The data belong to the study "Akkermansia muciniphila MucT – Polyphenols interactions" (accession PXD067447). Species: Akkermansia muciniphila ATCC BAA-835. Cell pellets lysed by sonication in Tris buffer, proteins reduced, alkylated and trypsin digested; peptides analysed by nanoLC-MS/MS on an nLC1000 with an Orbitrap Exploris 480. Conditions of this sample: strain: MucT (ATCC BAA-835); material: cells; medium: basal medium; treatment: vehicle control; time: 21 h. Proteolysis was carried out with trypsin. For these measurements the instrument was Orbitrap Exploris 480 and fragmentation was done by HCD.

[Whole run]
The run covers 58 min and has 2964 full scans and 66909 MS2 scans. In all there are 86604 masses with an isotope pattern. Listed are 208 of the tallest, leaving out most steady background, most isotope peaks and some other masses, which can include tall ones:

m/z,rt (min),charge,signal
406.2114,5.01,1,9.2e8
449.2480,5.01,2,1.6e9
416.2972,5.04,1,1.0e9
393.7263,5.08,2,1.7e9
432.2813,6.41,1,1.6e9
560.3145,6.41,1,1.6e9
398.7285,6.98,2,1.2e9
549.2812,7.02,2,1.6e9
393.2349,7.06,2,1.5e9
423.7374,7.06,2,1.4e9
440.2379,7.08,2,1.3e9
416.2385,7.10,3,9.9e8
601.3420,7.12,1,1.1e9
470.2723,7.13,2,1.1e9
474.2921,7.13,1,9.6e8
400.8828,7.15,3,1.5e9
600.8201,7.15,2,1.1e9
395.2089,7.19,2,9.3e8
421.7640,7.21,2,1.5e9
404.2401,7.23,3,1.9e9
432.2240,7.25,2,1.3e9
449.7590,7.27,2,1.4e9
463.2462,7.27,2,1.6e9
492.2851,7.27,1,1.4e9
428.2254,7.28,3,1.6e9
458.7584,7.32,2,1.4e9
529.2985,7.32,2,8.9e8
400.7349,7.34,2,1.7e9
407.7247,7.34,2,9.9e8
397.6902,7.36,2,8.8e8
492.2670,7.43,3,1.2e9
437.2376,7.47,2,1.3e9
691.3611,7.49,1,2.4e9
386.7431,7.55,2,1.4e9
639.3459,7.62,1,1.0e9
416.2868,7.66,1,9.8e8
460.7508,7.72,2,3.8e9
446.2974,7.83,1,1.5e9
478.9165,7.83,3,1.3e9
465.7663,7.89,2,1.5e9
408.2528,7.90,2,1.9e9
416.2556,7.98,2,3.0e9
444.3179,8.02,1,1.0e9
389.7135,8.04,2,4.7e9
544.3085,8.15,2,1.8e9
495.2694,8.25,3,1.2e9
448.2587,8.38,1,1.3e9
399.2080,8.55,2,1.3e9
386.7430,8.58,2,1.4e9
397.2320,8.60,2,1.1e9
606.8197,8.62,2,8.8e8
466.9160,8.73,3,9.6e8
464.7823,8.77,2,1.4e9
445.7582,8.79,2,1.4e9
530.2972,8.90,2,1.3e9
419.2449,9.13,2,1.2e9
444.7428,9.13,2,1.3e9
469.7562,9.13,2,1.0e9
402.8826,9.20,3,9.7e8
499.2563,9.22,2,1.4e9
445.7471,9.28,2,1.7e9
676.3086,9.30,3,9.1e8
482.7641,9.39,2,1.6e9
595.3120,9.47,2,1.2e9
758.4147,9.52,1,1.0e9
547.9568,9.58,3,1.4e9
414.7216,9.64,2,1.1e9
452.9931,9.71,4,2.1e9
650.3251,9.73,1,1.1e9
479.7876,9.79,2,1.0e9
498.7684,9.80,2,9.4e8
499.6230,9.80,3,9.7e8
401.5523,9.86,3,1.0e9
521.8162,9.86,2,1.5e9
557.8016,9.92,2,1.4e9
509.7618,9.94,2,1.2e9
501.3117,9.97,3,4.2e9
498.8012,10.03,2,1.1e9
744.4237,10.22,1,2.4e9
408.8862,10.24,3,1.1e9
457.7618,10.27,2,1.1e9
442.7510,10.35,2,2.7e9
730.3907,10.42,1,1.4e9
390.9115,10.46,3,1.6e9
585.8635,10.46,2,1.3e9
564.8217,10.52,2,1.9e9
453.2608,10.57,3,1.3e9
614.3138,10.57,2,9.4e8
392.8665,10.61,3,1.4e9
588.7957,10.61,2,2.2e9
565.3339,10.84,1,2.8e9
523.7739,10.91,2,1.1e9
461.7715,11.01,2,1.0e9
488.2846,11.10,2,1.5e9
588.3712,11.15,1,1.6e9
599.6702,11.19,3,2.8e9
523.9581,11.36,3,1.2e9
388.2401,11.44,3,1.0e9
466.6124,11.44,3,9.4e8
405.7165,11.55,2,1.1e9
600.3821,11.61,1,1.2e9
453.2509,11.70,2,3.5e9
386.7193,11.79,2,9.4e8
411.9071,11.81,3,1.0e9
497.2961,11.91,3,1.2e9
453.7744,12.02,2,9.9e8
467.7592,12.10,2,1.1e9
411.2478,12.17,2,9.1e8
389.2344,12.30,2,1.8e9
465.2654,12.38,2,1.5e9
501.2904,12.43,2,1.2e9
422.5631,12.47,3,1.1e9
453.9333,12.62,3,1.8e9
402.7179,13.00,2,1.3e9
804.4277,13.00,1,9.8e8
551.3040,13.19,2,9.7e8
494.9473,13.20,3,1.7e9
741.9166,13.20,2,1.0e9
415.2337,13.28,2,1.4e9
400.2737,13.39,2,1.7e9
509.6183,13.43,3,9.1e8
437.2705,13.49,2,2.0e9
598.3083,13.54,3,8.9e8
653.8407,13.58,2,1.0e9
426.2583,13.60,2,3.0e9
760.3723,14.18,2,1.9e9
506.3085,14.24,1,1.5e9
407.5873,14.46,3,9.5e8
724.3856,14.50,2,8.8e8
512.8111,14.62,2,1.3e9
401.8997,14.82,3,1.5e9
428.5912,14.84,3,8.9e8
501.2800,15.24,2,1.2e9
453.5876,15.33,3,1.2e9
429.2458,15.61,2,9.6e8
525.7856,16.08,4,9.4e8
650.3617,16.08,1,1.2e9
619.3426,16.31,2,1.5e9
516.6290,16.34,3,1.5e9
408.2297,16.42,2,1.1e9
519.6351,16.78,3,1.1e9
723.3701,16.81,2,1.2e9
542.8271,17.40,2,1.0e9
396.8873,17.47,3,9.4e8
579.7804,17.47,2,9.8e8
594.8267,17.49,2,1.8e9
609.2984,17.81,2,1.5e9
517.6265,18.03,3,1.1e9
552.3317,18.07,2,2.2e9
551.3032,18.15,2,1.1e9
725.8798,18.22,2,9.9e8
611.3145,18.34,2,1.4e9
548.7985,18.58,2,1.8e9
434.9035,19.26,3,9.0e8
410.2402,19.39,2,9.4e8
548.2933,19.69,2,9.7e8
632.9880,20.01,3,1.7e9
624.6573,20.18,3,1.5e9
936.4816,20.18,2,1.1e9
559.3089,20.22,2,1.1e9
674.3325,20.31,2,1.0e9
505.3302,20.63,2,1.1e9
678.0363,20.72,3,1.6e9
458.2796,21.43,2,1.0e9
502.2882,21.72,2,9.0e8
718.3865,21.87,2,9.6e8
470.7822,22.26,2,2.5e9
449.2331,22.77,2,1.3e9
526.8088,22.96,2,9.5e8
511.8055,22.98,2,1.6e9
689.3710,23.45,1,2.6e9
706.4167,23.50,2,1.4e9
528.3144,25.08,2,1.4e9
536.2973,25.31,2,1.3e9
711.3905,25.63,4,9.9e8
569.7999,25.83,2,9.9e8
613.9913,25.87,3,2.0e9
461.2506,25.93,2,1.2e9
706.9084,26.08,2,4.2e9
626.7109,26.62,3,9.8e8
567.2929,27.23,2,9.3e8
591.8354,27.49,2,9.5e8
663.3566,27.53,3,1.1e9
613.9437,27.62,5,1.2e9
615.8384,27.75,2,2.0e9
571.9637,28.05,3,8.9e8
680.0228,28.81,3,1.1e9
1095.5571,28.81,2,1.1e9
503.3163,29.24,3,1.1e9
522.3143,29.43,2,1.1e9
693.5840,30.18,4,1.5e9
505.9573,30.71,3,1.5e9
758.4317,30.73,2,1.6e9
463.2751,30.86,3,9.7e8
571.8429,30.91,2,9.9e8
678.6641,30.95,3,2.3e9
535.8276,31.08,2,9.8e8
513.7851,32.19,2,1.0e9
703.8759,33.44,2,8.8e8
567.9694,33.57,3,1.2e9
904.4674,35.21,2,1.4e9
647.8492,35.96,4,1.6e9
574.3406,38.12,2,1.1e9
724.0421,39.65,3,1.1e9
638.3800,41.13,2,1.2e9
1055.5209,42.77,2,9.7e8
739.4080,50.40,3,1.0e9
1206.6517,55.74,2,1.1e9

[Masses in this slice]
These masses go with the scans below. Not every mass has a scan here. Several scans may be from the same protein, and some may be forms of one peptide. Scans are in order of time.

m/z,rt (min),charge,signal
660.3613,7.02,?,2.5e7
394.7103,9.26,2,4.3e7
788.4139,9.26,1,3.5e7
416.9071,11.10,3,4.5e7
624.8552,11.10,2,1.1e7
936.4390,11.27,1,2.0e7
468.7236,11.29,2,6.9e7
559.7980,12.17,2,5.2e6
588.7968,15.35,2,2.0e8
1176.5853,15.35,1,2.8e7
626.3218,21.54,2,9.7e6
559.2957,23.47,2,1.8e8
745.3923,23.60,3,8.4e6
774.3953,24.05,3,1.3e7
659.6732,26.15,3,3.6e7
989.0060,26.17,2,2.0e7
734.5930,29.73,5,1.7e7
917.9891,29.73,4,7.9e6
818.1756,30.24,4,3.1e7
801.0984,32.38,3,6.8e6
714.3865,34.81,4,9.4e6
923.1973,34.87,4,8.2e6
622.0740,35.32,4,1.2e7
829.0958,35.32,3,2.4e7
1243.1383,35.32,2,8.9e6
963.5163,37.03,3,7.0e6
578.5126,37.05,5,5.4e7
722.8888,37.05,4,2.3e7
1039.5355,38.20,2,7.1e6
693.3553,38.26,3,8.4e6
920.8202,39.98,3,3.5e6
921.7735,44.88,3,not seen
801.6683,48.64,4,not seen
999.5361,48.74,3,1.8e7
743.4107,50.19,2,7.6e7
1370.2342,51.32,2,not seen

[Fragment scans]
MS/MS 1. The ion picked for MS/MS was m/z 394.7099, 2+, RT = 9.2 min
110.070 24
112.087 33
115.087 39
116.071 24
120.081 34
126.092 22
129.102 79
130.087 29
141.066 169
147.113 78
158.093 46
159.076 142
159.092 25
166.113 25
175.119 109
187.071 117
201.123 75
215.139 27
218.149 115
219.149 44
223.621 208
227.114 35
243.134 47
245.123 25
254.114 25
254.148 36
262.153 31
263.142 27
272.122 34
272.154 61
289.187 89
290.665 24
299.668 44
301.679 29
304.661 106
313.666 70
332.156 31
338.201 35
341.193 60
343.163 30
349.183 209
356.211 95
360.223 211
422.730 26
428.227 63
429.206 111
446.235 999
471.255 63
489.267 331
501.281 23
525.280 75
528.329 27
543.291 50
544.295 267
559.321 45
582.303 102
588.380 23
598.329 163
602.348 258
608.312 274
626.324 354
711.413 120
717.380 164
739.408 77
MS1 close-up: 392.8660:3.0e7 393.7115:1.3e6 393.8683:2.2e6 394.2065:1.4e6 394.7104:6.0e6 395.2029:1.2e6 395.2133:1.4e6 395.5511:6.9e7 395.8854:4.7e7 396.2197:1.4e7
Best match: ADIEAAAK (confidence 99%)
Source protein: 2-isopropylmalate synthase (leuA, B2ULC1)
Fragment matches: y1-18 129.102 | y1-17 130.087 | y1 147.113 | a2 159.076 | b2 187.071 | y2-17 201.123 | y2 218.149 | int EAA-18 254.114 | int EAA 272.122 | y3 289.187 | y6(2+) 301.679 | int EAAA 343.163 | y4 360.223 | y5-18 471.255 | y5 489.267 | y6 602.348 | y7 717.380

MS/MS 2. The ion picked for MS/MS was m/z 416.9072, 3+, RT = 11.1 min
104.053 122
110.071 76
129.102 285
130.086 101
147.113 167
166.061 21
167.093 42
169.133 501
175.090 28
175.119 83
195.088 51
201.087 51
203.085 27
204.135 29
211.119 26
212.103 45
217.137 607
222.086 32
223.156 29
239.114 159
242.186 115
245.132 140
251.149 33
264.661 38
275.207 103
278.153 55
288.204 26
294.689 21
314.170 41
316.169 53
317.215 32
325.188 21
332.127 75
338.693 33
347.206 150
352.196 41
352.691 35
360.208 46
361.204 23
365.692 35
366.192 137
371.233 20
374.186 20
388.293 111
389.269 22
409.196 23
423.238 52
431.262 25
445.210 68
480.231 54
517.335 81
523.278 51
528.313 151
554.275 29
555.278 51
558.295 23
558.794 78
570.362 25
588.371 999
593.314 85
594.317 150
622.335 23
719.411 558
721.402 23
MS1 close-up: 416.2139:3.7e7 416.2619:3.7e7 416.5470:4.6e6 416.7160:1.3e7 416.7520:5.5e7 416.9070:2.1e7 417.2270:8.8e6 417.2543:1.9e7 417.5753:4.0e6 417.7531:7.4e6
Best match: HLKENVPNIGK (confidence 90%)
Source protein: 2-isopropylmalate synthase (leuA, B2ULC1)
Fragment matches: imm H 110.071 | y1-18 129.102 | y1-17 130.086 | y1 147.113 | y2 204.135 | a2 223.156 | b2 251.149 | y5(2+) 264.661 | y3 317.215 | b6-18(2+) 352.196 | b6-17(2+) 352.691 | b6(2+) 361.204 | y4 431.262 | y5 528.313 | b5 622.335 | b6 721.402
Another precursor seems to contribute: LMAELKK/2 at m/z 416.75, with b2 245.132 | y2 275.207 | b3 316.169 | y3 388.293 | b4 445.210 | y4 517.335 | b5 558.295 | y5 588.371 | y6 719.411

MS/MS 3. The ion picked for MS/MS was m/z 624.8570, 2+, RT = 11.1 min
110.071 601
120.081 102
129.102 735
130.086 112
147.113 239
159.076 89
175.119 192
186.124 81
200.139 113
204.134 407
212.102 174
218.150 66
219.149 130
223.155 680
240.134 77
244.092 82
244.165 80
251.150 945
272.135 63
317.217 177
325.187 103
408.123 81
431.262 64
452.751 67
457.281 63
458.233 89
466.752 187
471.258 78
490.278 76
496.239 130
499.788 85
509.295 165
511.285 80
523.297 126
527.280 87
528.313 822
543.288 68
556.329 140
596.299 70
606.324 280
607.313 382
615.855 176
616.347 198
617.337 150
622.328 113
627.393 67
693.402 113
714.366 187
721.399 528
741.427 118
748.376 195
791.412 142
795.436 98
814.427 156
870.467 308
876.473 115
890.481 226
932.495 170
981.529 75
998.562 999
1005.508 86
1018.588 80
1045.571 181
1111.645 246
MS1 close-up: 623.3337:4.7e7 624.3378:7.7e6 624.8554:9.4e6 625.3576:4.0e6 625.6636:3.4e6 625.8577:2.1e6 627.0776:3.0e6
Same neutral mass as scan 2, in a different charge state and at about the same time. Shared peaks include that scan's b2, b5, b6, y1, y2, y3, y4 and y5.
Best match: HLKENVPNIGK (confidence 99%)
Source protein: 2-isopropylmalate synthase (leuA, B2ULC1)
Fragment matches: imm H 110.071 | y1-18 129.102 | y1-17 130.086 | y1 147.113 | y2-18 186.124 | y2 204.134 | int PN 212.102 | a2 223.155 | int EN 244.092 | b2 251.150 | y3 317.217 | int PNI 325.187 | y4 431.262 | b8-17(2+) 458.233 | b8(2+) 466.752 | int KENV 471.258 | b4-18 490.278 | y9(2+) 499.788 | y5-17 511.285 | b9(2+) 523.297 | y5 528.313 | b10-17(2+) 543.288 | y10(2+) 556.329 | p-18(2+) 615.855 | p-17(2+) 616.347 | b5 622.328 | a6 693.402 | b6 721.399 | y7 741.427 | y8 870.467 | b8 932.495 | y9-17 981.529 | y9 998.562 | b9 1045.571 | y10 1111.645

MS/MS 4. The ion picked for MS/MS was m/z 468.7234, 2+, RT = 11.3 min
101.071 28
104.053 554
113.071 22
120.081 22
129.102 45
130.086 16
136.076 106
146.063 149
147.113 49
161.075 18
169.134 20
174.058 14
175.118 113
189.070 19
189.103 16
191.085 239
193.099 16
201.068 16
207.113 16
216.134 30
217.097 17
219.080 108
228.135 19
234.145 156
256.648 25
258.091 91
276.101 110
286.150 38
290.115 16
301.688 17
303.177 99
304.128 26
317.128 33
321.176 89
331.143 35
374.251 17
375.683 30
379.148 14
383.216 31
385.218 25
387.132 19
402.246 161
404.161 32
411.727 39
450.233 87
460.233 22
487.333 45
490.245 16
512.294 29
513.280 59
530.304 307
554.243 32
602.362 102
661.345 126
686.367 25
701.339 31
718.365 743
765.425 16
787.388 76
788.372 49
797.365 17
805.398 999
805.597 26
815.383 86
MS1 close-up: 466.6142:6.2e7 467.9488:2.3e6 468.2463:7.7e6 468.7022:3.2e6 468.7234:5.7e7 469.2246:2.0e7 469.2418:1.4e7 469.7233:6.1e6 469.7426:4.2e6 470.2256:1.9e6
Best match: MSGMQVQR (confidence 99%)
Source protein: 2-isopropylmalate synthase (leuA, B2ULC1)
Fragment matches: imm Q 101.071 | imm M 104.053 | int GM-28 161.075 | y1 175.118 | int GM 189.070 | a2 191.085 | b2-18 201.068 | b2 219.080 | int QV 228.135 | b3-18 258.091 | b3 276.101 | y2-17 286.150 | y2 303.177 | int GMQ 317.128 | y3-17 385.218 | y3 402.246 | int SGMQ 404.161 | y4-18 512.294 | y4-17 513.280 | y4 530.304 | y5 661.345 | y6-17 701.339 | y6 718.365 | y7-18 787.388 | y7-17 788.372 | y7 805.398
Another precursor seems to contribute: DGYDLARK/2 at m/z 469.24, with y1 147.113 | y3 374.251 | y4 487.333 | y5 602.362 | y6 765.425

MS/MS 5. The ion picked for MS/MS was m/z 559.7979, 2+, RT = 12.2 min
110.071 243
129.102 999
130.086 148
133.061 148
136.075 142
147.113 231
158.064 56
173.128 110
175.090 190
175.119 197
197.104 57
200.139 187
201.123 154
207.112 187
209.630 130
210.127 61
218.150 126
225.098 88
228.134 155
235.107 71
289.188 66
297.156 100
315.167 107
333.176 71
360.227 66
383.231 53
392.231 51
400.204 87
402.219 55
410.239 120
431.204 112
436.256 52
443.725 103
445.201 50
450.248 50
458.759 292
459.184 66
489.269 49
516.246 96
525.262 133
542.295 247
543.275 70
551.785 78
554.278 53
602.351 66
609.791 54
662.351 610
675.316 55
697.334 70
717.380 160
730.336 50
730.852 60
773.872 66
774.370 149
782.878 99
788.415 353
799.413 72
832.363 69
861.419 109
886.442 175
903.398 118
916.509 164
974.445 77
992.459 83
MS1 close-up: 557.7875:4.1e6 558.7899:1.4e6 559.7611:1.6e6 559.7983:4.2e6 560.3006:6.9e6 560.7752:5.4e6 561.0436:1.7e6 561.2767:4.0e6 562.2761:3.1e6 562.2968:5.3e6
Compared with scan 1, the neutral mass is about 330.18 Da heavier. The peaks in common include scan 1's y1, y2, y3, y4, y5, y6 and y7.
Best match: CVKADIEAAAK (confidence 99%)
Source protein: 2-isopropylmalate synthase (leuA, B2ULC1)
Fragment matches: y1-18 129.102 | y1-17 130.086 | y1 147.113 | a2 175.090 | y2-18 200.139 | y2-17 201.123 | y2 218.150 | y3 289.188 | int KAD 315.167 | y4 360.227 | b4 402.219 | y9-17(2+) 450.248 | y9(2+) 458.759 | y5 489.269 | y6 602.351 | y7 717.380 | y8 788.415 | y9 916.509
Another precursor seems to contribute: AYSHPEFAAK/2 at m/z 560.77, with b2 235.107 | y4 436.256 | y6 662.351 | y7 799.413 | b7 832.363 | y8 886.442 | b8 903.398

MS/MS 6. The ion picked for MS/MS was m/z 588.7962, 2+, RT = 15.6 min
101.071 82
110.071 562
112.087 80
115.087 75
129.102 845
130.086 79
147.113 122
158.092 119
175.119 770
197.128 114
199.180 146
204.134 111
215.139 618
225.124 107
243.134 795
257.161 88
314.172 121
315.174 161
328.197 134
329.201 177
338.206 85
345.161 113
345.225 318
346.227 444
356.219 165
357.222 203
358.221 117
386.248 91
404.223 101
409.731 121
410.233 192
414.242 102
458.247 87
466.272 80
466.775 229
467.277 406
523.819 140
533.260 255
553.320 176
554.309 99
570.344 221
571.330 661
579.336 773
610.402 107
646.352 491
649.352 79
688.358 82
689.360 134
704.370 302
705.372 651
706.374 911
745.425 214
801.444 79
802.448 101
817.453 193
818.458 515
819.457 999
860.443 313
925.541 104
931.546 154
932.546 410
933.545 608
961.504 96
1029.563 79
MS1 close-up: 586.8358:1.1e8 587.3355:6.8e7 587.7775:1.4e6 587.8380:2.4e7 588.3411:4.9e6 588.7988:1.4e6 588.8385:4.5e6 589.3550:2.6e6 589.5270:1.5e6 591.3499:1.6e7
Best match: GASTDVIEASAR (confidence 99%)
Source protein: 2-isopropylmalate synthase (leuA, B2ULC1)
Fragment matches: a2 101.071 | imm R-17 112.087 | y1-17 158.092 | y1 175.119 | y3-18 315.174 | y4 404.223 | y5 533.260 | y6 646.352 | y7 745.425 | y8 860.443 | y9 961.504

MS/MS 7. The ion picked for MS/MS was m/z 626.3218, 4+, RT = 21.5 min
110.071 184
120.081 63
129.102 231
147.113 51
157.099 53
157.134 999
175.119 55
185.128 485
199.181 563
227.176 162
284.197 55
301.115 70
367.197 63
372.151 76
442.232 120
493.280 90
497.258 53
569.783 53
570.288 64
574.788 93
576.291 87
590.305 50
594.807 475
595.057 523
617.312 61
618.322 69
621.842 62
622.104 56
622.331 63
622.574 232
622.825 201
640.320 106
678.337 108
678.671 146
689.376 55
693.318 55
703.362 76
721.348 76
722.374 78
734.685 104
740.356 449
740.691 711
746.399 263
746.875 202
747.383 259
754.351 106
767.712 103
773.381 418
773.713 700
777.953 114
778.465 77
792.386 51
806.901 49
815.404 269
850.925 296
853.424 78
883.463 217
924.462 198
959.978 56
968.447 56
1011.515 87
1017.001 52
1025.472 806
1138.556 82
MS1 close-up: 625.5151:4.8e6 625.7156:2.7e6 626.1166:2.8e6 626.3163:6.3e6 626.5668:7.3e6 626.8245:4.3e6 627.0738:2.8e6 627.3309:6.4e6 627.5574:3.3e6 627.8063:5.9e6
Best match: AIVGENAFAHSSGIHQHGILNC[Propionamide]R (confidence 40%); or anything else (confidence 60%)
Source protein: 2-isopropylmalate synthase (leuA, B2ULC1), if the peptide is right
Fragment matches: imm H 110.071 | imm F 120.081 | int VG-28 129.102 | int VG 157.099 | a2 157.134 | y1 175.119 | b2 185.128 | int IL-28 199.181 | int IL 227.176 | b3 284.197 | int GEN 301.115 | int GENA 372.151 | y7(2+) 442.232 | y9(2+) 574.788 | y4 576.291 | y10-17(2+) 622.825 | y17(3+) 640.320 | y18(3+) 678.337 | y18(3+) iso1 678.671 | y5 689.376 | y12(2+) 703.362 | y19(3+) 721.348 | y20(3+) 740.356 | y20(3+) iso1 740.691 | y6 746.399 | y13(2+) 746.875 | y21(3+) 773.381 | y21(3+) iso1 773.713 | y14(2+) 815.404 | y15(2+) 850.925 | y7 883.463 | y16(2+) 924.462 | y17(2+) 959.978 | y8 1011.515 | y18(2+) 1017.001

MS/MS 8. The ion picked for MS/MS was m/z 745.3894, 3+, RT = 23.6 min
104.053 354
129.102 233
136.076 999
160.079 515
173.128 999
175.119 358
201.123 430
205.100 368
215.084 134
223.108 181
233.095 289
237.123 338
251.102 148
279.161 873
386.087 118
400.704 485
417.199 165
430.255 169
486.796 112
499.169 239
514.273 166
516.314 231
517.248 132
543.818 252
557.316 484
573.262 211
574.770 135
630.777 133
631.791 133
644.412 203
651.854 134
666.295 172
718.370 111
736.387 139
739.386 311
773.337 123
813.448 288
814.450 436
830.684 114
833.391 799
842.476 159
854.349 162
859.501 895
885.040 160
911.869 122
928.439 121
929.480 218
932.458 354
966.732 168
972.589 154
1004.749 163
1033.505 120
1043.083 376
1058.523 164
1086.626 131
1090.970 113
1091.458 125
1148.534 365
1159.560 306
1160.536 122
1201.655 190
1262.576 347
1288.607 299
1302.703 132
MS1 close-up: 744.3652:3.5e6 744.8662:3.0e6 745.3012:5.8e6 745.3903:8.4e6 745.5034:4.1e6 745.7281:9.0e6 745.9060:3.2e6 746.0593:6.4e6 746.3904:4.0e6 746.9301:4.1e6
Best match: TRAGQFGDVTDNINTKEIVR (confidence 99%)
Source protein: 2-isopropylmalate synthase (leuA, B2ULC1)
Fragment matches: y1 175.119 | b8(2+) 417.199 | y7(2+) 430.255 | y8(2+) 486.796 | b5 514.273 | y4 516.314 | y9(2+) 543.818 | b11(2+) 574.770 | b12(2+) 631.791 | y5 644.412 | y11(2+) 651.854 | b7 718.370 | p-18(3+) 739.386 | b8 833.391 | y7-17 842.476 | y7 859.501 | b9 932.458 | y8 972.589 | b10 1033.505 | y9 1086.626 | b11 1148.534 | y10 1201.655 | b12 1262.576 | y11 1302.703

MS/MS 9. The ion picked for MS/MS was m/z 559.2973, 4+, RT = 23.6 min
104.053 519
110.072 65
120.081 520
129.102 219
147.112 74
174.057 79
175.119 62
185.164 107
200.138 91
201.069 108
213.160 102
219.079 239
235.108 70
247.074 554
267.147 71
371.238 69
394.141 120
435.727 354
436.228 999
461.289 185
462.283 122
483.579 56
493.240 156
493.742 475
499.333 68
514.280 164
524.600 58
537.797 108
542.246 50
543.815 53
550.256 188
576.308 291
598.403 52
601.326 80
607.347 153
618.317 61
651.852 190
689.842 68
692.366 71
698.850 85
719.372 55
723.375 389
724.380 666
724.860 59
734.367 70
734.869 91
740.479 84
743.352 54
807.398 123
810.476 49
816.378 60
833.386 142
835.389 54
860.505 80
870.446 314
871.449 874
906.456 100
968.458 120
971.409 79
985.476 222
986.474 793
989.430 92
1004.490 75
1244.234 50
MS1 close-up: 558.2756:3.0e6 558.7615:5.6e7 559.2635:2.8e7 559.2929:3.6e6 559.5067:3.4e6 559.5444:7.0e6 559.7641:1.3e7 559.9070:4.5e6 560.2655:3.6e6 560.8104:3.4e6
The same neutral mass as scan 8, at another charge and at about the same time. Recurring here: that scan's b8, y1, y9(2+) and y11(2+).
Best match: TRAGQFGDVTDNINTKEIVR (confidence 90%)
Source protein: 2-isopropylmalate synthase (leuA, B2ULC1)
Fragment matches: imm F 120.081 | y1 175.119 | y9(2+) 543.815 | y10(2+) 601.326 | y11(2+) 651.852 | b8 833.386
Another precursor seems to contribute: MDFFDRTGK/2 at m/z 558.76, with y1 147.112 | b2 247.074 | b3 394.141 | y5 576.308 | y6 723.375 | y7 870.446 | y8 985.476

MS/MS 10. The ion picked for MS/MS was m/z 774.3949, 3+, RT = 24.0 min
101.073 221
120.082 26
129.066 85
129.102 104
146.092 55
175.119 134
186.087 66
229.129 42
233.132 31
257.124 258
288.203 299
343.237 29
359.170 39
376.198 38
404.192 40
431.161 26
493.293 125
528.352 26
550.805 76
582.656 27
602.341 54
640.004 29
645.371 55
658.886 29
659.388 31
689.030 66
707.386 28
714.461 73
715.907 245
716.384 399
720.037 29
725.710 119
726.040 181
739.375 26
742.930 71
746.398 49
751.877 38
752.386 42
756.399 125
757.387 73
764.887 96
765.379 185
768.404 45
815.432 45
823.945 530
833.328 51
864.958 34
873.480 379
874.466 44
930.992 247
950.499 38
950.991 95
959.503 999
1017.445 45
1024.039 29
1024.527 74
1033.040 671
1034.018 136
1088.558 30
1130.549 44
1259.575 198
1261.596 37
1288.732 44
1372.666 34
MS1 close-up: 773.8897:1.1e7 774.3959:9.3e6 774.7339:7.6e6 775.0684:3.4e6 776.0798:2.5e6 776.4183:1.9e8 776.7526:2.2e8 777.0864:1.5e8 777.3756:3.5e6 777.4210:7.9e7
Best match: AGQFGDVTDNINTKEIVRTSR (confidence 90%)
Source protein: 2-isopropylmalate synthase (leuA, B2ULC1)
Fragment matches: a2 101.073 | imm F 120.082 | b2 129.066 | y1 175.119 | int GQ 186.087 | a3 229.129 | b3 257.124 | a4 376.198 | b4 404.192 | y10(2+) 602.341 | y11(2+) 658.886 | y11(2+) iso1 659.388 | y18(3+) 689.030 | y12(2+) 715.907 | y14-17(2+) 815.432 | y14(2+) 823.945 | y15-17(2+) 864.958 | y15(2+) 873.480 | y16(2+) 930.992 | y17-18(2+) 950.499 | y17-17(2+) 950.991 | y17(2+) 959.503 | y18-18(2+) 1024.039 | y18-17(2+) 1024.527 | y18(2+) 1033.040 | y19-17(2+) 1088.558
Another precursor seems to contribute: DTTEDRDAIIEIR/2 at m/z 773.89, with y2 288.203 | b7 833.328 | b9 1017.445 | b11 1259.575 | b12 1372.666

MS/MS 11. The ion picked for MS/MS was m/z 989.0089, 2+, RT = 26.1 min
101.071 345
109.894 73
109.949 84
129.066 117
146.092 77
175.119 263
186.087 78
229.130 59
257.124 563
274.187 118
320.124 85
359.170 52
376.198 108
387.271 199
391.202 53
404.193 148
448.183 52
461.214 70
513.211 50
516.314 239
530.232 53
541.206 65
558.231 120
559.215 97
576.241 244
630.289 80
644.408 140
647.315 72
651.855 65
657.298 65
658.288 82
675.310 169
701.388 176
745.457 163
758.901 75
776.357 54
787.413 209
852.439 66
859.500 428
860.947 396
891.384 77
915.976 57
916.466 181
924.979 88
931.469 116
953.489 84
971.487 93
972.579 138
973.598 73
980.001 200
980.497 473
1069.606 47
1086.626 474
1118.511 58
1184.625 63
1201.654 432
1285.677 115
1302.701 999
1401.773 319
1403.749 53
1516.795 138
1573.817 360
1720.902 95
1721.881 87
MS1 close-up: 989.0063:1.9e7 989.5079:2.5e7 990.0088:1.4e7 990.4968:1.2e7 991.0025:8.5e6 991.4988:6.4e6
Relative to scan 8, the neutral mass is about 257.14 Da lighter. Recurring here: that scan's y4, y5, y7, y8, y9, y10, y11 and y11(2+). Shifted by that mass: that scan's b5 to 257.124 (b3 here), b8 to 576.241 (b6 here), b9 to 675.310 (b7 here), b10 to 776.357 (b8 here), b11 to 891.384 (b9 here).
Best match: AGQFGDVTDNINTKEIVR (confidence 99%)
Source protein: 2-isopropylmalate synthase (leuA, B2ULC1)
Fragment matches: a2 101.071 | b2 129.066 | y1 175.119 | int GQ 186.087 | a3 229.130 | b3 257.124 | y2 274.187 | int FGD 320.124 | a4 376.198 | y3 387.271 | b4 404.193 | int QFGD 448.183 | b5 461.214 | y4 516.314 | b6-18 558.231 | b6-17 559.215 | b6 576.241 | y5 644.408 | a7 647.315 | y11(2+) 651.855 | b7-18 657.298 | b7-17 658.288 | b7 675.310 | y12(2+) 701.388 | y6 745.457 | y13(2+) 758.901 | b8 776.357 | y14(2+) 787.413 | y15-17(2+) 852.439 | y7 859.500 | y15(2+) 860.947 | b9 891.384 | y16-18(2+) 915.976 | y16-17(2+) 916.466 | y16(2+) 924.979 | y17(2+) 953.489 | y8 972.579 | p-18(2+) 980.001 | p-17(2+) 980.497 | y9-17 1069.606 | y9 1086.626 | b11 1118.511 | y10-17 1184.625 | y10 1201.654 | y11-17 1285.677 | y11 1302.701 | y12 1401.773 | y13 1516.795 | y14 1573.817

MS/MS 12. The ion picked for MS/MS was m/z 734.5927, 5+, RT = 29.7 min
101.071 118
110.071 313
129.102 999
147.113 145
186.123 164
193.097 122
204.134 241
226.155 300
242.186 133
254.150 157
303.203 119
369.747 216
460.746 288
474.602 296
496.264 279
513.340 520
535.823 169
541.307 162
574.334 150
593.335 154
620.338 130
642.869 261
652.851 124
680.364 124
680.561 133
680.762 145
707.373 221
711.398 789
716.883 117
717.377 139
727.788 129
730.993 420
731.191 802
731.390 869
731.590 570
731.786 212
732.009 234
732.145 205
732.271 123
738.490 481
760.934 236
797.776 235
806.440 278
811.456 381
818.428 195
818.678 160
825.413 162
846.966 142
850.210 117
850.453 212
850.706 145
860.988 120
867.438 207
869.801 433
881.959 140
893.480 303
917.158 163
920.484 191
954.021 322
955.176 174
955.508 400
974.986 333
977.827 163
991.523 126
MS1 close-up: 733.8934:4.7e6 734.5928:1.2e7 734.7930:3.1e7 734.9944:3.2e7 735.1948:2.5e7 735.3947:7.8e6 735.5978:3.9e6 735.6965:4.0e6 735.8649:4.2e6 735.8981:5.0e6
Best match: GTLKGYSVNAASEGKDALGEVTVHVDFGQPKPIVGK (confidence 99%)
Source protein: 2-isopropylmalate synthase (leuA, B2ULC1)
Fragment matches: imm Q 101.071 | imm H 110.071 | y1-18 129.102 | y1 147.113 | y2-18 186.123 | y2 204.134 | int PK 226.155 | int LK 242.186 | b3-18 254.150 | y3 303.203 | y7(2+) 369.747 | b9(2+) 460.746 | y13(3+) 474.602 | b10(2+) 496.264 | y5 513.340 | y10(2+) 535.823 | y15(3+) 541.307 | y16(3+) 574.334 | y11(2+) 593.335 | b6 620.338 | y12(2+) 642.869 | y33(5+) 680.364 | y33(5+) iso1 680.561 | y33(5+) iso2 680.762 | b7 707.373 | y13(2+) 711.398 | p-18(5+) 730.993 | p-17(5+) 731.191 | p-17(5+) iso1 731.390 | p-17(5+) iso2 731.590 | p-17(5+) iso3 731.786 | y7 738.490 | y14(2+) 760.934 | y23(3+) 797.776 | b8 806.440 | y15(2+) 811.456 | b17(2+) 825.413 | y16(2+) 860.988 | y25(3+) 869.801 | b18(2+) 881.959 | y26(3+) 893.480 | y27(3+) 917.158 | b9 920.484 | y18(2+) 954.021 | y28(3+) 955.176 | y28(3+) iso1 955.508 | b20(2+) 974.986 | b29(3+) 977.827 | b10 991.523

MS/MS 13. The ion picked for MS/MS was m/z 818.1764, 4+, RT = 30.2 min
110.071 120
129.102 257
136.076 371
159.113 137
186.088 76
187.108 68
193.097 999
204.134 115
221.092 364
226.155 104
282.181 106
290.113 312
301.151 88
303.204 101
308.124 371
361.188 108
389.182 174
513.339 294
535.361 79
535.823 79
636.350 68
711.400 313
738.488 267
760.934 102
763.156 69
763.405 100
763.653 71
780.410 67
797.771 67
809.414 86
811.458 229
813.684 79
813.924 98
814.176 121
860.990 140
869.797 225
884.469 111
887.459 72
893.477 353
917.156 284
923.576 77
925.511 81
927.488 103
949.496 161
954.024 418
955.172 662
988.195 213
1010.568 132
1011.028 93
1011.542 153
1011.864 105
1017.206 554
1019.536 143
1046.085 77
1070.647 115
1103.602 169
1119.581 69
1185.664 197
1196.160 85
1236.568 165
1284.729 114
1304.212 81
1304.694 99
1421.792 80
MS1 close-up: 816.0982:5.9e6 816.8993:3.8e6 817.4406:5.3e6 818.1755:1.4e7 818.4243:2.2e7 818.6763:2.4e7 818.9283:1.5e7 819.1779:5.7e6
Against scan 12, this peptide measures about 399.25 Da lighter. Shared peaks include scan 12's y15(2+), y16(2+), y18(2+), y23(3+), y25(3+), y26(3+), y27(3+) and y28(3+). Moved by the same mass: that scan's b6 to 221.092 (b2 here), b7 to 308.124 (b3 here).
Best match: GYSVNAASEGKDALGEVTVHVDFGQPKPIVGK (confidence 99%)
Source protein: 2-isopropylmalate synthase (leuA, B2ULC1)
Fragment matches: imm H 110.071 | y1-18 129.102 | imm Y 136.076 | int NA 186.088 | y2-17 187.108 | a2 193.097 | y2 204.134 | b2 221.092 | int PK 226.155 | b3-18 290.113 | int SVN 301.151 | y3 303.204 | b3 308.124 | b4-18 389.182 | y5 513.339 | int PKPIV 535.361 | y10(2+) 535.823 | y18(3+) 636.350 | y13(2+) 711.400 | y7 738.488 | y14(2+) 760.934 | y30(4+) 763.156 | y30(4+) iso1 763.405 | y30(4+) iso2 763.653 | y23(3+) 797.771 | y15(2+) 811.458 | p-17(4+) 813.924 | p-17(4+) iso1 814.176 | y16(2+) 860.990 | y25(3+) 869.797 | y26(3+) 893.477 | y27(3+) 917.156 | y9 923.576 | y17(2+) 925.511 | y18(2+) 954.024 | y28(3+) 955.172 | y29(3+) 988.195 | y19(2+) 1010.568 | y30(3+) 1017.206 | y20(2+) 1046.085 | y10 1070.647 | y21(2+) 1103.602 | y11 1185.664 | y23(2+) 1196.160 | y12 1284.729 | y13 1421.792

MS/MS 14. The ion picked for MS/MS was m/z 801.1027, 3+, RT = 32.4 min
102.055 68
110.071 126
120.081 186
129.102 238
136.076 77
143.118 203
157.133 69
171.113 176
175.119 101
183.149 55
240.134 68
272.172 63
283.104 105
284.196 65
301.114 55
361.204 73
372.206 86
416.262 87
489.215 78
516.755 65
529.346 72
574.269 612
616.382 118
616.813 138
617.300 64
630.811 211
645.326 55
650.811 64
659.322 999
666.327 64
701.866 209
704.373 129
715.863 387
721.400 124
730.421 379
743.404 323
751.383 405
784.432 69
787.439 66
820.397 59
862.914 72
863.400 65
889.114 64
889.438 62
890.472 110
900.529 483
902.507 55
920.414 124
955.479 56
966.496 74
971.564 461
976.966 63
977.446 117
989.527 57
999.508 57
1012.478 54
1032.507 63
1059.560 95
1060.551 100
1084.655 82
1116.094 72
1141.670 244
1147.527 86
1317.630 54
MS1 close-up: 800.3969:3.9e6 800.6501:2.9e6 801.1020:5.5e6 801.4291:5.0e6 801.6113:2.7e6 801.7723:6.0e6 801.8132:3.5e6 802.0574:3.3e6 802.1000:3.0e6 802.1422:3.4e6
Best match: AVISVHC[Propionamide]HNDLGLAVANSLAAVR (confidence 70%); or anything else (confidence 30%)
Source protein: 2-isopropylmalate synthase (leuA, B2ULC1), if the peptide is right
Fragment matches: imm H 110.071 | a2 143.118 | b2 171.113 | y1 175.119 | b3 284.196 | y4 416.262 | b9(2+) 516.755 | y5 529.346 | b10(2+) 574.269 | y6 616.382 | b11(2+) 630.811 | b12-17(2+) 650.811 | b12(2+) 659.322 | b13(2+) 715.863 | y7 730.421 | b14(2+) 751.383 | y8-17 784.432 | y9 900.529 | y18(2+) 966.496 | y10 971.564 | b9 1032.507 | y11 1084.655 | y21(2+) 1116.094 | y12 1141.670 | b10 1147.527 | b12 1317.630

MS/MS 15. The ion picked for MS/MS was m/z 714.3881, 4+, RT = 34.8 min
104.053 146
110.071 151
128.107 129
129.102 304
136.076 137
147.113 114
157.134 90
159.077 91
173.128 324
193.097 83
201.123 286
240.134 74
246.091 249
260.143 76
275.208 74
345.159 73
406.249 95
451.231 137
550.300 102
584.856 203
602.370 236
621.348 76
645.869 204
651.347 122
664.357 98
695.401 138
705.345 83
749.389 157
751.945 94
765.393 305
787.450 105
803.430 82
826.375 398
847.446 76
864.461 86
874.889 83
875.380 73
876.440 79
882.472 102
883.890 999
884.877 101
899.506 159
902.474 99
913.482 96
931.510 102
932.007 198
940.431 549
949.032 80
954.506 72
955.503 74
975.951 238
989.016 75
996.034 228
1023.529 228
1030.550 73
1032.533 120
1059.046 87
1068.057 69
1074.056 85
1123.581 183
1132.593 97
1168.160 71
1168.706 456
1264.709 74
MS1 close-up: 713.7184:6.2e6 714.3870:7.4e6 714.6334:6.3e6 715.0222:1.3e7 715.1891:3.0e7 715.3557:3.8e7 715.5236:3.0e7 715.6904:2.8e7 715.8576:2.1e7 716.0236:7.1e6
Best match: AAVKSRLEQLGHVLTEEEVNTVFER (confidence 90%)
Source protein: 2-isopropylmalate synthase (leuA, B2ULC1)
Fragment matches: imm H 110.071 | y3 451.231 | y4 550.300 | b17(3+) 621.348 | b12(2+) 645.869 | y5 651.347 | b18(3+) 664.357 | b13(2+) 695.401 | b14(2+) 751.945 | y6 765.393 | y7 864.461 | b17(2+) 931.510 | b17(2+) iso1 932.007 | b18(2+) 996.034

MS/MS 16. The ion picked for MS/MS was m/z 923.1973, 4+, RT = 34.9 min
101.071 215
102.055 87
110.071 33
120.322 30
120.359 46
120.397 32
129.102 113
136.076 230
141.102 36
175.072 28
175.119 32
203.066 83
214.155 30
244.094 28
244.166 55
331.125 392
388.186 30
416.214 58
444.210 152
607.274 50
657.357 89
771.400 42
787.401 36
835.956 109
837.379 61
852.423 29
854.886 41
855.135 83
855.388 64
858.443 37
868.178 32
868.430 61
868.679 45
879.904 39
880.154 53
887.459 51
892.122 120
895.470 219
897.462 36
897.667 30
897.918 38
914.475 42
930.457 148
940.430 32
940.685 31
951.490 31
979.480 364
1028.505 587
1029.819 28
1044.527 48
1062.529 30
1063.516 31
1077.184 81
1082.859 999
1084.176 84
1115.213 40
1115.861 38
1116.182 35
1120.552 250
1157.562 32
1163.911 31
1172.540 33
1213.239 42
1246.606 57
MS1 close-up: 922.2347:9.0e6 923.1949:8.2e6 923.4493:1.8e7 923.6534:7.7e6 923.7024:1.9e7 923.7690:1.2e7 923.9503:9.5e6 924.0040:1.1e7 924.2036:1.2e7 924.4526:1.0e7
Best match: SDQIYFFDTTLRDGEQCPGASMNLREKLEVAR (confidence 90%)
Source protein: 2-isopropylmalate synthase (leuA, B2ULC1)
Fragment matches: imm Q 101.071 | imm E 102.055 | imm Y 136.076 | a2 175.072 | y1 175.119 | b2 203.066 | int DQ 244.094 | b3 331.125 | a4 416.214 | b4 444.210 | b5 607.274 | y15(2+) 835.956 | y23(3+) 858.443 | y16(2+) 887.459 | y24(3+) 892.122 | y25(3+) 930.457 | y17(2+) 951.490 | y26(3+) 979.480 | y27(3+) 1028.505 | y19(2+) 1044.527 | y28(3+) 1082.859 | b29(3+) 1115.861 | y29(3+) 1120.552

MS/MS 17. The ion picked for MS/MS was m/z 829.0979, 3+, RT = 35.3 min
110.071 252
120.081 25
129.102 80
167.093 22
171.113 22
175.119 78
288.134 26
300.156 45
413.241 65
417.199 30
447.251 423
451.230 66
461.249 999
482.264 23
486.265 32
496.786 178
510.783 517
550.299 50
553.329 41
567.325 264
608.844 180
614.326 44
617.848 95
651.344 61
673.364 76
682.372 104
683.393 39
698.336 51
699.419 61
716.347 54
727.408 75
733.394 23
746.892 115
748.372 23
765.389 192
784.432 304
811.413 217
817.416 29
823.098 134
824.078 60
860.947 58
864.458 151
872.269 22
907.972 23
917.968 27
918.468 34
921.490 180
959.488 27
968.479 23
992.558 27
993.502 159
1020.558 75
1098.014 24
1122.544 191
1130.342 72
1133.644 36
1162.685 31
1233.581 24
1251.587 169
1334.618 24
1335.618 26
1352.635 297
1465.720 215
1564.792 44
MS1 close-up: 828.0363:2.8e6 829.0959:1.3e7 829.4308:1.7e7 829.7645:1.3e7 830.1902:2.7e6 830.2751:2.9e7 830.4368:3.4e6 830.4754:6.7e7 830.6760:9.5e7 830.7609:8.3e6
Relative to scan 15, this peptide measures about 369.25 Da lighter. Shared peaks include that scan's y3, y4, y5, y6 and y7. Moved by the same mass, divided by the ion's charge: scan 15's b12(2+) to 461.249 (b8(2+) here), b13(2+) to 510.783 (b9(2+) here), b14(2+) to 567.325 (b10(2+) here), b17(2+) to 746.892 (b13(2+) here), b18(2+) to 811.413 (b14(2+) here).
Best match: SRLEQLGHVLTEEEVNTVFER (confidence 99%)
Source protein: 2-isopropylmalate synthase (leuA, B2ULC1)
Fragment matches: imm H 110.071 | imm F 120.081 | int LG 171.113 | y1 175.119 | y3 451.230 | b8(2+) 461.249 | b4 486.265 | b9(2+) 510.783 | y4 550.299 | b10(2+) 567.325 | b11-18(2+) 608.844 | b5 614.326 | b11(2+) 617.848 | y5 651.344 | b12-18(2+) 673.364 | b12(2+) 682.372 | a6 699.419 | b6 727.408 | b13(2+) 746.892 | y6 765.389 | b7 784.432 | b14(2+) 811.413 | p-18(3+) 823.098 | b15(2+) 860.947 | y7 864.458 | b16(2+) 917.968 | b16(2+) iso1 918.468 | b8 921.490 | b17-18(2+) 959.488 | a9 992.558 | y8 993.502 | b9 1020.558 | y9 1122.544 | b10 1133.644 | y10-18 1233.581 | y10 1251.587 | y11-18 1334.618 | y11-17 1335.618 | y11 1352.635 | y12 1465.720 | y13 1564.792

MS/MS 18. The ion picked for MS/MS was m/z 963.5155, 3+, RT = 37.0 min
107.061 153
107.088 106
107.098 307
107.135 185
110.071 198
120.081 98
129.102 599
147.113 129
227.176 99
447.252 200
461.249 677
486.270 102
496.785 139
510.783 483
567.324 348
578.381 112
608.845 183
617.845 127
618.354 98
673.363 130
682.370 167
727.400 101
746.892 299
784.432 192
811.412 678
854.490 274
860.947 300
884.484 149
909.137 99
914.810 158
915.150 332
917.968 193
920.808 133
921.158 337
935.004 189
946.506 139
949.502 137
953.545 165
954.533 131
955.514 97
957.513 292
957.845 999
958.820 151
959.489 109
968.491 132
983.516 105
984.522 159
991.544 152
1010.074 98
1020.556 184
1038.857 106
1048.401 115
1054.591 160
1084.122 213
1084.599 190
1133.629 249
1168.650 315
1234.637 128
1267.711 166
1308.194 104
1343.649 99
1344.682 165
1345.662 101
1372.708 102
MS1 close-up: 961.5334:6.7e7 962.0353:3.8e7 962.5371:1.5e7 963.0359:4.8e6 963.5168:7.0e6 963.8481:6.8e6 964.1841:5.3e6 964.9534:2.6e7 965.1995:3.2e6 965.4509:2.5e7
Against scan 17, this peptide measures about 403.25 Da heavier. Shared peaks include scan 17's b10, b10(2+), b11(2+), b12(2+), b13(2+), b14(2+), b15(2+) and b16(2+). Moved by the same mass: scan 17's y1 to 578.381 (y4 here), y3 to 854.490 (y6 here), y4 to 953.545 (y7 here), y5 to 1054.591 (y8 here), y6 to 1168.650 (y9 here).
Best match: SRLEQLGHVLTEEEVNTVFERFKK (confidence 99%)
Source protein: 2-isopropylmalate synthase (leuA, B2ULC1)
Fragment matches: imm H 110.071 | imm F 120.081 | y1-18 129.102 | y1 147.113 | b8(2+) 461.249 | b4 486.270 | b9(2+) 510.783 | b10(2+) 567.324 | y4 578.381 | b11-18(2+) 608.845 | b11(2+) 617.845 | b12-18(2+) 673.363 | b12(2+) 682.370 | b6 727.400 | b13(2+) 746.892 | b7 784.432 | b14(2+) 811.412 | y6 854.490 | b15(2+) 860.947 | b16(2+) 917.968 | y15(2+) 935.004 | y7 953.545 | p-18(3+) 957.513 | p-17(3+) 957.845 | b17-18(2+) 959.489 | b17(2+) 968.491 | y16(2+) 984.522 | b9 1020.556 | y8 1054.591 | b10 1133.629 | y9 1168.650 | y10 1267.711

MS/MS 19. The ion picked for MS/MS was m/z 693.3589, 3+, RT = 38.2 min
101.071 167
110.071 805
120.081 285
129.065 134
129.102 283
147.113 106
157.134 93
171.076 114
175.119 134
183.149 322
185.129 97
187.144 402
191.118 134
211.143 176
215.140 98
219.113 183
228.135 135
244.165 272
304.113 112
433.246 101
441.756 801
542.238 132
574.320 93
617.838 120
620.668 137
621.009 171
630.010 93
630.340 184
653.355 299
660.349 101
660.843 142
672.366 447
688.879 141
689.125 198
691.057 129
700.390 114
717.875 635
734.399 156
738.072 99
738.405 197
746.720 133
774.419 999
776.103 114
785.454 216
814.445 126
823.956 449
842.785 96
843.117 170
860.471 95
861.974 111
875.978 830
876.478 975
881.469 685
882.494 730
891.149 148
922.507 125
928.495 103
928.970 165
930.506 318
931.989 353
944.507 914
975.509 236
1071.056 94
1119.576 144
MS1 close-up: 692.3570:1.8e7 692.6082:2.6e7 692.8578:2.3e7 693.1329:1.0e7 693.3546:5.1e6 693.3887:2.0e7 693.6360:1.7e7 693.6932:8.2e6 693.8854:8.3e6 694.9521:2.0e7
Best match: GASTDVIEASARAYLNAVNR (confidence 99%)
Source protein: 2-isopropylmalate synthase (leuA, B2ULC1)
Fragment matches: a2 101.071 | b2 129.065 | y1 175.119 | int STD 304.113 | y10(2+) 574.320 | y11(2+) 617.838 | y12(2+) 653.355 | y13(2+) 717.875 | y14(2+) 774.419 | y15(2+) 823.956 | y16(2+) 881.469 | y17(2+) 931.989 | y18(2+) 975.509

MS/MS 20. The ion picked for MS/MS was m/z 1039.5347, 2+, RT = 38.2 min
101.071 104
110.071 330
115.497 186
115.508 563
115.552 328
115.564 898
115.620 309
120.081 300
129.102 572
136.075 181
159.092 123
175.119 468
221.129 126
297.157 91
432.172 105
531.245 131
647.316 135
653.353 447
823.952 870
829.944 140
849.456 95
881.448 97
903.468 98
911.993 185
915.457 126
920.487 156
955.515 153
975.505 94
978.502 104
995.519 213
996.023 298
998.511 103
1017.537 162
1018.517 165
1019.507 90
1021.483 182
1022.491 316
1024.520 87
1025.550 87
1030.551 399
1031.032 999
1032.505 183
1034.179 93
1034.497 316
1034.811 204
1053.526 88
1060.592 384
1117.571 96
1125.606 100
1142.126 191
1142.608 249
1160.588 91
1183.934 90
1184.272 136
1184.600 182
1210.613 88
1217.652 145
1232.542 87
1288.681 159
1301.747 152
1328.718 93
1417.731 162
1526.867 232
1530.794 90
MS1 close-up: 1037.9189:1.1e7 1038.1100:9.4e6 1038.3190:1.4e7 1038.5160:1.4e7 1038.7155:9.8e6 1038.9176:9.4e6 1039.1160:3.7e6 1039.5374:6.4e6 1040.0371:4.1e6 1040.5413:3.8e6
The same neutral mass as scan 19, at another charge and at about the same time. The peaks in common include that scan's y1, y12(2+), y15(2+) and y18(2+).
Best match: GASTDVIEASARAYLNAVNR (confidence 90%)
Source protein: 2-isopropylmalate synthase (leuA, B2ULC1)
Fragment matches: a2 101.071 | imm Y 136.075 | y1 175.119 | b5 432.172 | b6 531.245 | y12(2+) 653.353 | y15(2+) 823.952 | y7 849.456 | y8-17 903.468 | y8 920.487 | y18(2+) 975.505 | y12-17 1288.681 | y14-17 1530.794

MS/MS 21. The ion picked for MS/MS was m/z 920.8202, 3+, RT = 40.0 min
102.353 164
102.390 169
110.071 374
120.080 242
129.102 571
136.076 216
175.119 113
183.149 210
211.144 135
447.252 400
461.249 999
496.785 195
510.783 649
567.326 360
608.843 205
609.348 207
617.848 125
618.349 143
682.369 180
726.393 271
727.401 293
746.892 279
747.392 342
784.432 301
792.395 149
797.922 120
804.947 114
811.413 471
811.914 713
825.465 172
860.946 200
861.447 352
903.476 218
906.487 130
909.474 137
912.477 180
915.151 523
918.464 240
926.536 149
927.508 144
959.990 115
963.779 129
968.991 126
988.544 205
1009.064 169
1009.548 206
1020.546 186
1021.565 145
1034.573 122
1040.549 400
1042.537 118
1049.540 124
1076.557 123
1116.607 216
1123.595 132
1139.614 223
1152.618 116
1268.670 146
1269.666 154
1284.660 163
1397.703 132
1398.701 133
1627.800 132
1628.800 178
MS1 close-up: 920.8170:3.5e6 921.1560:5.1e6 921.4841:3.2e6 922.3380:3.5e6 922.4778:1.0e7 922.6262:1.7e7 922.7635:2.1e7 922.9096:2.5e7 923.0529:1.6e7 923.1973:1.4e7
Relative to scan 18, this peptide measures about 128.09 Da lighter. Recurring here: scan 18's b8(2+), b9(2+), b10(2+), b11(2+), b12(2+), b13(2+), b14(2+) and b15(2+). Shifted by that mass: that scan's y6 to 726.393 (y5 here), y7 to 825.465 (y6 here), y9 to 1040.549 (y8 here), y10 to 1139.614 (y9 here).
Best match: SRLEQLGHVLTEEEVNTVFERFK (confidence 99%)
Source protein: 2-isopropylmalate synthase (leuA, B2ULC1)
Fragment matches: imm H 110.071 | imm F 120.080 | y1-18 129.102 | b8(2+) 461.249 | b9(2+) 510.783 | b10(2+) 567.326 | b11-18(2+) 608.843 | b11-18(2+) iso1 609.348 | b11(2+) 617.848 | b11(2+) iso1 618.349 | b12(2+) 682.369 | y5 726.393 | b13(2+) 746.892 | b13(2+) iso1 747.392 | b7 784.432 | b14(2+) 811.413 | b14(2+) iso1 811.914 | y6 825.465 | b15(2+) 860.946 | b15(2+) iso1 861.447 | b8-18 903.476 | y7-17 909.474 | y8 1040.549 | b10-17 1116.607 | y9 1139.614 | y10 1268.670 | y10 iso1 1269.666 | y11 1397.703 | y11 iso1 1398.701 | y13 1627.800 | y13 iso1 1628.800

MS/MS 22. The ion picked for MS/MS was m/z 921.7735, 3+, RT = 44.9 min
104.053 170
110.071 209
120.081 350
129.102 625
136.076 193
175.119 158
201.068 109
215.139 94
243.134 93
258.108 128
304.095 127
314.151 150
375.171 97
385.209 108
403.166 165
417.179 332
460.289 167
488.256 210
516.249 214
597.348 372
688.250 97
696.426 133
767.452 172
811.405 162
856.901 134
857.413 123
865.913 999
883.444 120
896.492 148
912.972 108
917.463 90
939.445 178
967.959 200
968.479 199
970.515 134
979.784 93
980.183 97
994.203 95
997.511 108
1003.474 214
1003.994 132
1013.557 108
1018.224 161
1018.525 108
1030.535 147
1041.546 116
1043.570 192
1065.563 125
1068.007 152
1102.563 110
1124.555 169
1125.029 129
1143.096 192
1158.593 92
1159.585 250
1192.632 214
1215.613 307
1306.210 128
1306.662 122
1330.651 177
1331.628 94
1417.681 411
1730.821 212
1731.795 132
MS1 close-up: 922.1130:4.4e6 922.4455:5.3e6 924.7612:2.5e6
Best match: LGMDVIEAGFPCISDGDFEAVHTIAR (confidence 99%)
Source protein: 2-isopropylmalate synthase (leuA, B2ULC1)
Fragment matches: imm M 104.053 | imm H 110.071 | imm F 120.081 | y1 175.119 | int PC 201.068 | int TI 215.139 | int IE 243.134 | int EAG 258.108 | int GMD 304.095 | int GMDV 403.166 | b4 417.179 | y4 460.289 | a5 488.256 | b5 516.249 | y5 597.348 | y6 696.426 | y7 767.452 | b8-18 811.405 | y16-18(2+) 856.901 | y16-17(2+) 857.413 | y16(2+) 865.913 | y8 896.492 | y17(2+) 939.445 | y18(2+) 967.959 | y19(2+) 1003.474 | y9 1043.570 | y20(2+) 1068.007 | y21(2+) 1124.555 | y10 1158.593 | y11 1215.613 | y12 1330.651 | y13 1417.681 | y16 1730.821

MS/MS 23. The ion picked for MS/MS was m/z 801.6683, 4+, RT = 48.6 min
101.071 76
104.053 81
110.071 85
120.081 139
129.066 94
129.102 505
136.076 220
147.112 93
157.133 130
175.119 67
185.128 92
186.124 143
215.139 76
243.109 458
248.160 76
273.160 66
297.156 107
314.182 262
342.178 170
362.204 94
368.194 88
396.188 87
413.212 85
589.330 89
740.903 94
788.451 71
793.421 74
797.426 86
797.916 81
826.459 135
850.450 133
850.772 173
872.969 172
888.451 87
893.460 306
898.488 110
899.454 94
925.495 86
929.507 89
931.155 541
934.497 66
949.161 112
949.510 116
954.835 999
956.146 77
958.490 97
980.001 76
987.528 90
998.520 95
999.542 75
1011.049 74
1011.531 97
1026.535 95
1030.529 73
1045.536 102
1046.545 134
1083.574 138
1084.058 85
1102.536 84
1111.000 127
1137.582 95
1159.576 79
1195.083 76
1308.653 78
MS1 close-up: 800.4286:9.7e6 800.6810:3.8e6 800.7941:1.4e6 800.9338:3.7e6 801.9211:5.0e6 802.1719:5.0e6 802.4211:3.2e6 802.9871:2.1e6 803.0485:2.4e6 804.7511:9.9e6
Best match: AGNVALEEVIMALRTRAGQFGDVTDNINTK (confidence 90%)
Source protein: 2-isopropylmalate synthase (leuA, B2ULC1)
Fragment matches: a2 101.071 | imm M 104.053 | imm F 120.081 | b2 129.066 | y1-18 129.102 | y1 147.112 | int AL-28 157.133 | int AL 185.128 | b3 243.109 | y2 248.160 | a4 314.182 | b4 342.178 | y3 362.204 | b5-17 396.188 | b5 413.212 | y5 589.330 | y23(3+) 850.450 | y24(3+) 893.460 | b17(2+) 898.488 | y25(3+) 931.155 | y26(3+) 954.835 | y19-17(2+) 1030.529

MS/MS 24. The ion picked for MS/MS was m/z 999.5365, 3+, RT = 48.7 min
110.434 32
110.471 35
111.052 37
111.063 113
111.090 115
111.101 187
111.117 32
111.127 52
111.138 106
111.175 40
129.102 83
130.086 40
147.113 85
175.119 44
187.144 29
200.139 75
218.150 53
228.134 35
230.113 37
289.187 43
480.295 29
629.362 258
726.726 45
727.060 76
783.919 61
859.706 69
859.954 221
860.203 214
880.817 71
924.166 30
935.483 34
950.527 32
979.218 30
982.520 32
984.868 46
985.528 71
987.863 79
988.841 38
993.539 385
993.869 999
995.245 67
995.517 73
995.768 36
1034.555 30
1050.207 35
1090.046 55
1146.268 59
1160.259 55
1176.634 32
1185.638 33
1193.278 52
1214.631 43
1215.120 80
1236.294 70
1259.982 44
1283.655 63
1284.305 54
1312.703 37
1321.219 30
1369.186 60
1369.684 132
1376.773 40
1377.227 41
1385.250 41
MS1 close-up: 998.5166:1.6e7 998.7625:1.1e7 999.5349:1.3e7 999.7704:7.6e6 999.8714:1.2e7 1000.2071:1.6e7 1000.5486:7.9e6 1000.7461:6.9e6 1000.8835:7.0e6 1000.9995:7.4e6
Best match: QVEGTINGIGERAGNVALEEVIMALRTR (confidence 60%); or anything else (confidence 40%)
Source protein: 2-isopropylmalate synthase (leuA, B2ULC1), if the peptide is right
Fragment matches: y1 175.119 | a2 200.139 | b2 228.134 | y8(2+) 480.295 | y25(3+) 880.817 | p-18(3+) 993.539 | p-17(3+) 993.869 | y19-17(2+) 1034.555 | y22-17(2+) 1176.634 | y26(2+) 1385.250

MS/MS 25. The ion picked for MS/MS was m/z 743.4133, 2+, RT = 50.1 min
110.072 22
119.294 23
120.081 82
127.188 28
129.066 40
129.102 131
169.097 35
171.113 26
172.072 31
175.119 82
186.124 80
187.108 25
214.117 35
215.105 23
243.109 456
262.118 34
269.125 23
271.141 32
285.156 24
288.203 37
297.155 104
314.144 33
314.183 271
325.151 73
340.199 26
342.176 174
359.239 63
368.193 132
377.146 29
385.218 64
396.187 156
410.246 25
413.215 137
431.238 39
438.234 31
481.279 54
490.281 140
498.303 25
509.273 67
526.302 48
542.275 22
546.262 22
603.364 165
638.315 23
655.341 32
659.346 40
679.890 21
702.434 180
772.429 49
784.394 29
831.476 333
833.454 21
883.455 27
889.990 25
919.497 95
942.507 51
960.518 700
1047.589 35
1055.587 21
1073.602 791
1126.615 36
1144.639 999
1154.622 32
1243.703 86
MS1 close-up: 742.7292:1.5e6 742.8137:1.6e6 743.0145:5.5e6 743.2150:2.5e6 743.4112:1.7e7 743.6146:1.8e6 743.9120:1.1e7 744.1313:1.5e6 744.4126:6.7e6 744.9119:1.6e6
Relative to scan 23, this peptide measures about 1717.83 Da lighter. The peaks in common include scan 23's b2, b3, b4 and b5.
Best match: AGNVALEEVIMALR (confidence 90%)
Source protein: 2-isopropylmalate synthase (leuA, B2ULC1)
Fragment matches: b2 129.066 | int VA 171.113 | int GN 172.072 | y1 175.119 | int NV-28 186.124 | int NV 214.117 | b3 243.109 | int GNV 271.141 | int NVA 285.156 | y2 288.203 | a4 314.183 | b4-17 325.151 | b4 342.176 | y3 359.239 | a5 385.218 | b5-17 396.187 | b5 413.215 | y4 490.281 | a6 498.303 | b6-17 509.273 | b6 526.302 | y5 603.364 | b7-17 638.315 | b7 655.341 | y6 702.434 | y7 831.476 | b9 883.455 | y8-18 942.507 | y8 960.518 | y9-18 1055.587 | y9 1073.602 | y10 1144.639 | y11 1243.703
Another precursor seems to contribute: VDFNVPLKDGEITNDARIVAALPTIKFLLDQGAR/5 at m/z 742.81, with b2 215.105 | y4 431.238 | y5 546.262 | y6 659.346 | y7 772.429 | y8 919.497 | y9 1047.589

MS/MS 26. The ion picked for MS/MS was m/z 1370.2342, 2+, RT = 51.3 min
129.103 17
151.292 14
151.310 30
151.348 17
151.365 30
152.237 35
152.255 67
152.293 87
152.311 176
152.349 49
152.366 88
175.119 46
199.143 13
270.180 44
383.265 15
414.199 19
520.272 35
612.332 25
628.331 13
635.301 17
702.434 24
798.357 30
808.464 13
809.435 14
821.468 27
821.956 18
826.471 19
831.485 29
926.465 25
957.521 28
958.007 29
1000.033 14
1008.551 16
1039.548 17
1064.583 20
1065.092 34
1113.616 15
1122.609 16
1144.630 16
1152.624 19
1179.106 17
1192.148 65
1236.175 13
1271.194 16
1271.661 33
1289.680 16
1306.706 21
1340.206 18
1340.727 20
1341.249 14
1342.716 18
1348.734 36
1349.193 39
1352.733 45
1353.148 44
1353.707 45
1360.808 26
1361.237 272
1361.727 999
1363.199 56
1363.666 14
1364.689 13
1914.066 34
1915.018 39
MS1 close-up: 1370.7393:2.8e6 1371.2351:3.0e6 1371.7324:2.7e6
Compared with scan 25, the neutral mass is about 1253.64 Da heavier. Recurring here: scan 25's y1, y6, y7 and y10.
Best match: QVEGTINGIGERAGNVALEEVIMALR (confidence 90%)
Source protein: 2-isopropylmalate synthase (leuA, B2ULC1)
Fragment matches: y1 175.119 | b4 414.199 | b6 628.331 | y6 702.434 | y15(2+) 821.468 | y7 831.485 | y10 1144.630 | y23(2+) 1192.148 | y12-17 1340.727 | p-18(2+) 1361.237 | p-17(2+) 1361.727 | b14-18 1364.689

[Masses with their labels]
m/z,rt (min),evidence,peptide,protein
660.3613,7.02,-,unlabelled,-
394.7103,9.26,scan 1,ADIEAAAK,leuA
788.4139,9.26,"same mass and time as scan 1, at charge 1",ADIEAAAK,leuA
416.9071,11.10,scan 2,HLKENVPNIGK,leuA
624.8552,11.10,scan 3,HLKENVPNIGK,leuA
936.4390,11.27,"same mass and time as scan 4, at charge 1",MSGMQVQR,leuA
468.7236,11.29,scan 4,MSGMQVQR,leuA
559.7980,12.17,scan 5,CVKADIEAAAK,leuA
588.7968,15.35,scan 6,GASTDVIEASAR,leuA
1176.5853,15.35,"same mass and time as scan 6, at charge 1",GASTDVIEASAR,leuA
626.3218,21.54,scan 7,AIVGENAFAHSSGIHQHGILNC[Propionamide]R (only a guess),"leuA, if the peptide is right"
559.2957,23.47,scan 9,TRAGQFGDVTDNINTKEIVR,leuA
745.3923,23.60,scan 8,TRAGQFGDVTDNINTKEIVR,leuA
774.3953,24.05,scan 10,AGQFGDVTDNINTKEIVRTSR,leuA
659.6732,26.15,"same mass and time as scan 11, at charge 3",AGQFGDVTDNINTKEIVR,leuA
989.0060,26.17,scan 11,AGQFGDVTDNINTKEIVR,leuA
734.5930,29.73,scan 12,GTLKGYSVNAASEGKDALGEVTVHVDFGQPKPIVGK,leuA
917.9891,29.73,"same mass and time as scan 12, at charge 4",GTLKGYSVNAASEGKDALGEVTVHVDFGQPKPIVGK,leuA
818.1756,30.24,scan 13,GYSVNAASEGKDALGEVTVHVDFGQPKPIVGK,leuA
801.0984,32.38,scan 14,AVISVHC[Propionamide]HNDLGLAVANSLAAVR (uncertain),"leuA, if the peptide is right"
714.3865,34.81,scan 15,AAVKSRLEQLGHVLTEEEVNTVFER,leuA
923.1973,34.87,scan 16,SDQIYFFDTTLRDGEQCPGASMNLREKLEVAR,leuA
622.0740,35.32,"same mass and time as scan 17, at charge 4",SRLEQLGHVLTEEEVNTVFER,leuA
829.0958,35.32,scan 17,SRLEQLGHVLTEEEVNTVFER,leuA
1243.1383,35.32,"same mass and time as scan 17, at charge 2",SRLEQLGHVLTEEEVNTVFER,leuA
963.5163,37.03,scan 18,SRLEQLGHVLTEEEVNTVFERFKK,leuA
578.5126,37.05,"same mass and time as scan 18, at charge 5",SRLEQLGHVLTEEEVNTVFERFKK,leuA
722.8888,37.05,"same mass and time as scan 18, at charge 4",SRLEQLGHVLTEEEVNTVFERFKK,leuA
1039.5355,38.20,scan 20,GASTDVIEASARAYLNAVNR,leuA
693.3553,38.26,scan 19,GASTDVIEASARAYLNAVNR,leuA
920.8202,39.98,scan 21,SRLEQLGHVLTEEEVNTVFERFK,leuA
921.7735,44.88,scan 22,LGMDVIEAGFPCISDGDFEAVHTIAR,leuA
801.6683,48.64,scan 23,AGNVALEEVIMALRTRAGQFGDVTDNINTK,leuA
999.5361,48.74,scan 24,QVEGTINGIGERAGNVALEEVIMALRTR (uncertain),"leuA, if the peptide is right"
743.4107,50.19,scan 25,AGNVALEEVIMALR,leuA
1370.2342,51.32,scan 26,QVEGTINGIGERAGNVALEEVIMALR,leuA

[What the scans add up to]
- Scans 1, 2, 3, 4, 5, 6, 8, 9, 10, 11, 12, 13, 15, 16, 17, 18, 19, 20, 21, 22, 23, 25 and 26: 20 peptides of 2-isopropylmalate synthase (leuA, B2ULC1). These scans cover residues 2-33, 38-63, 76-86, 187-197, 225-273, 278-285, 337-364 and 445-500 of its 518 residues. Scans 7, 14 and 24 may belong here too.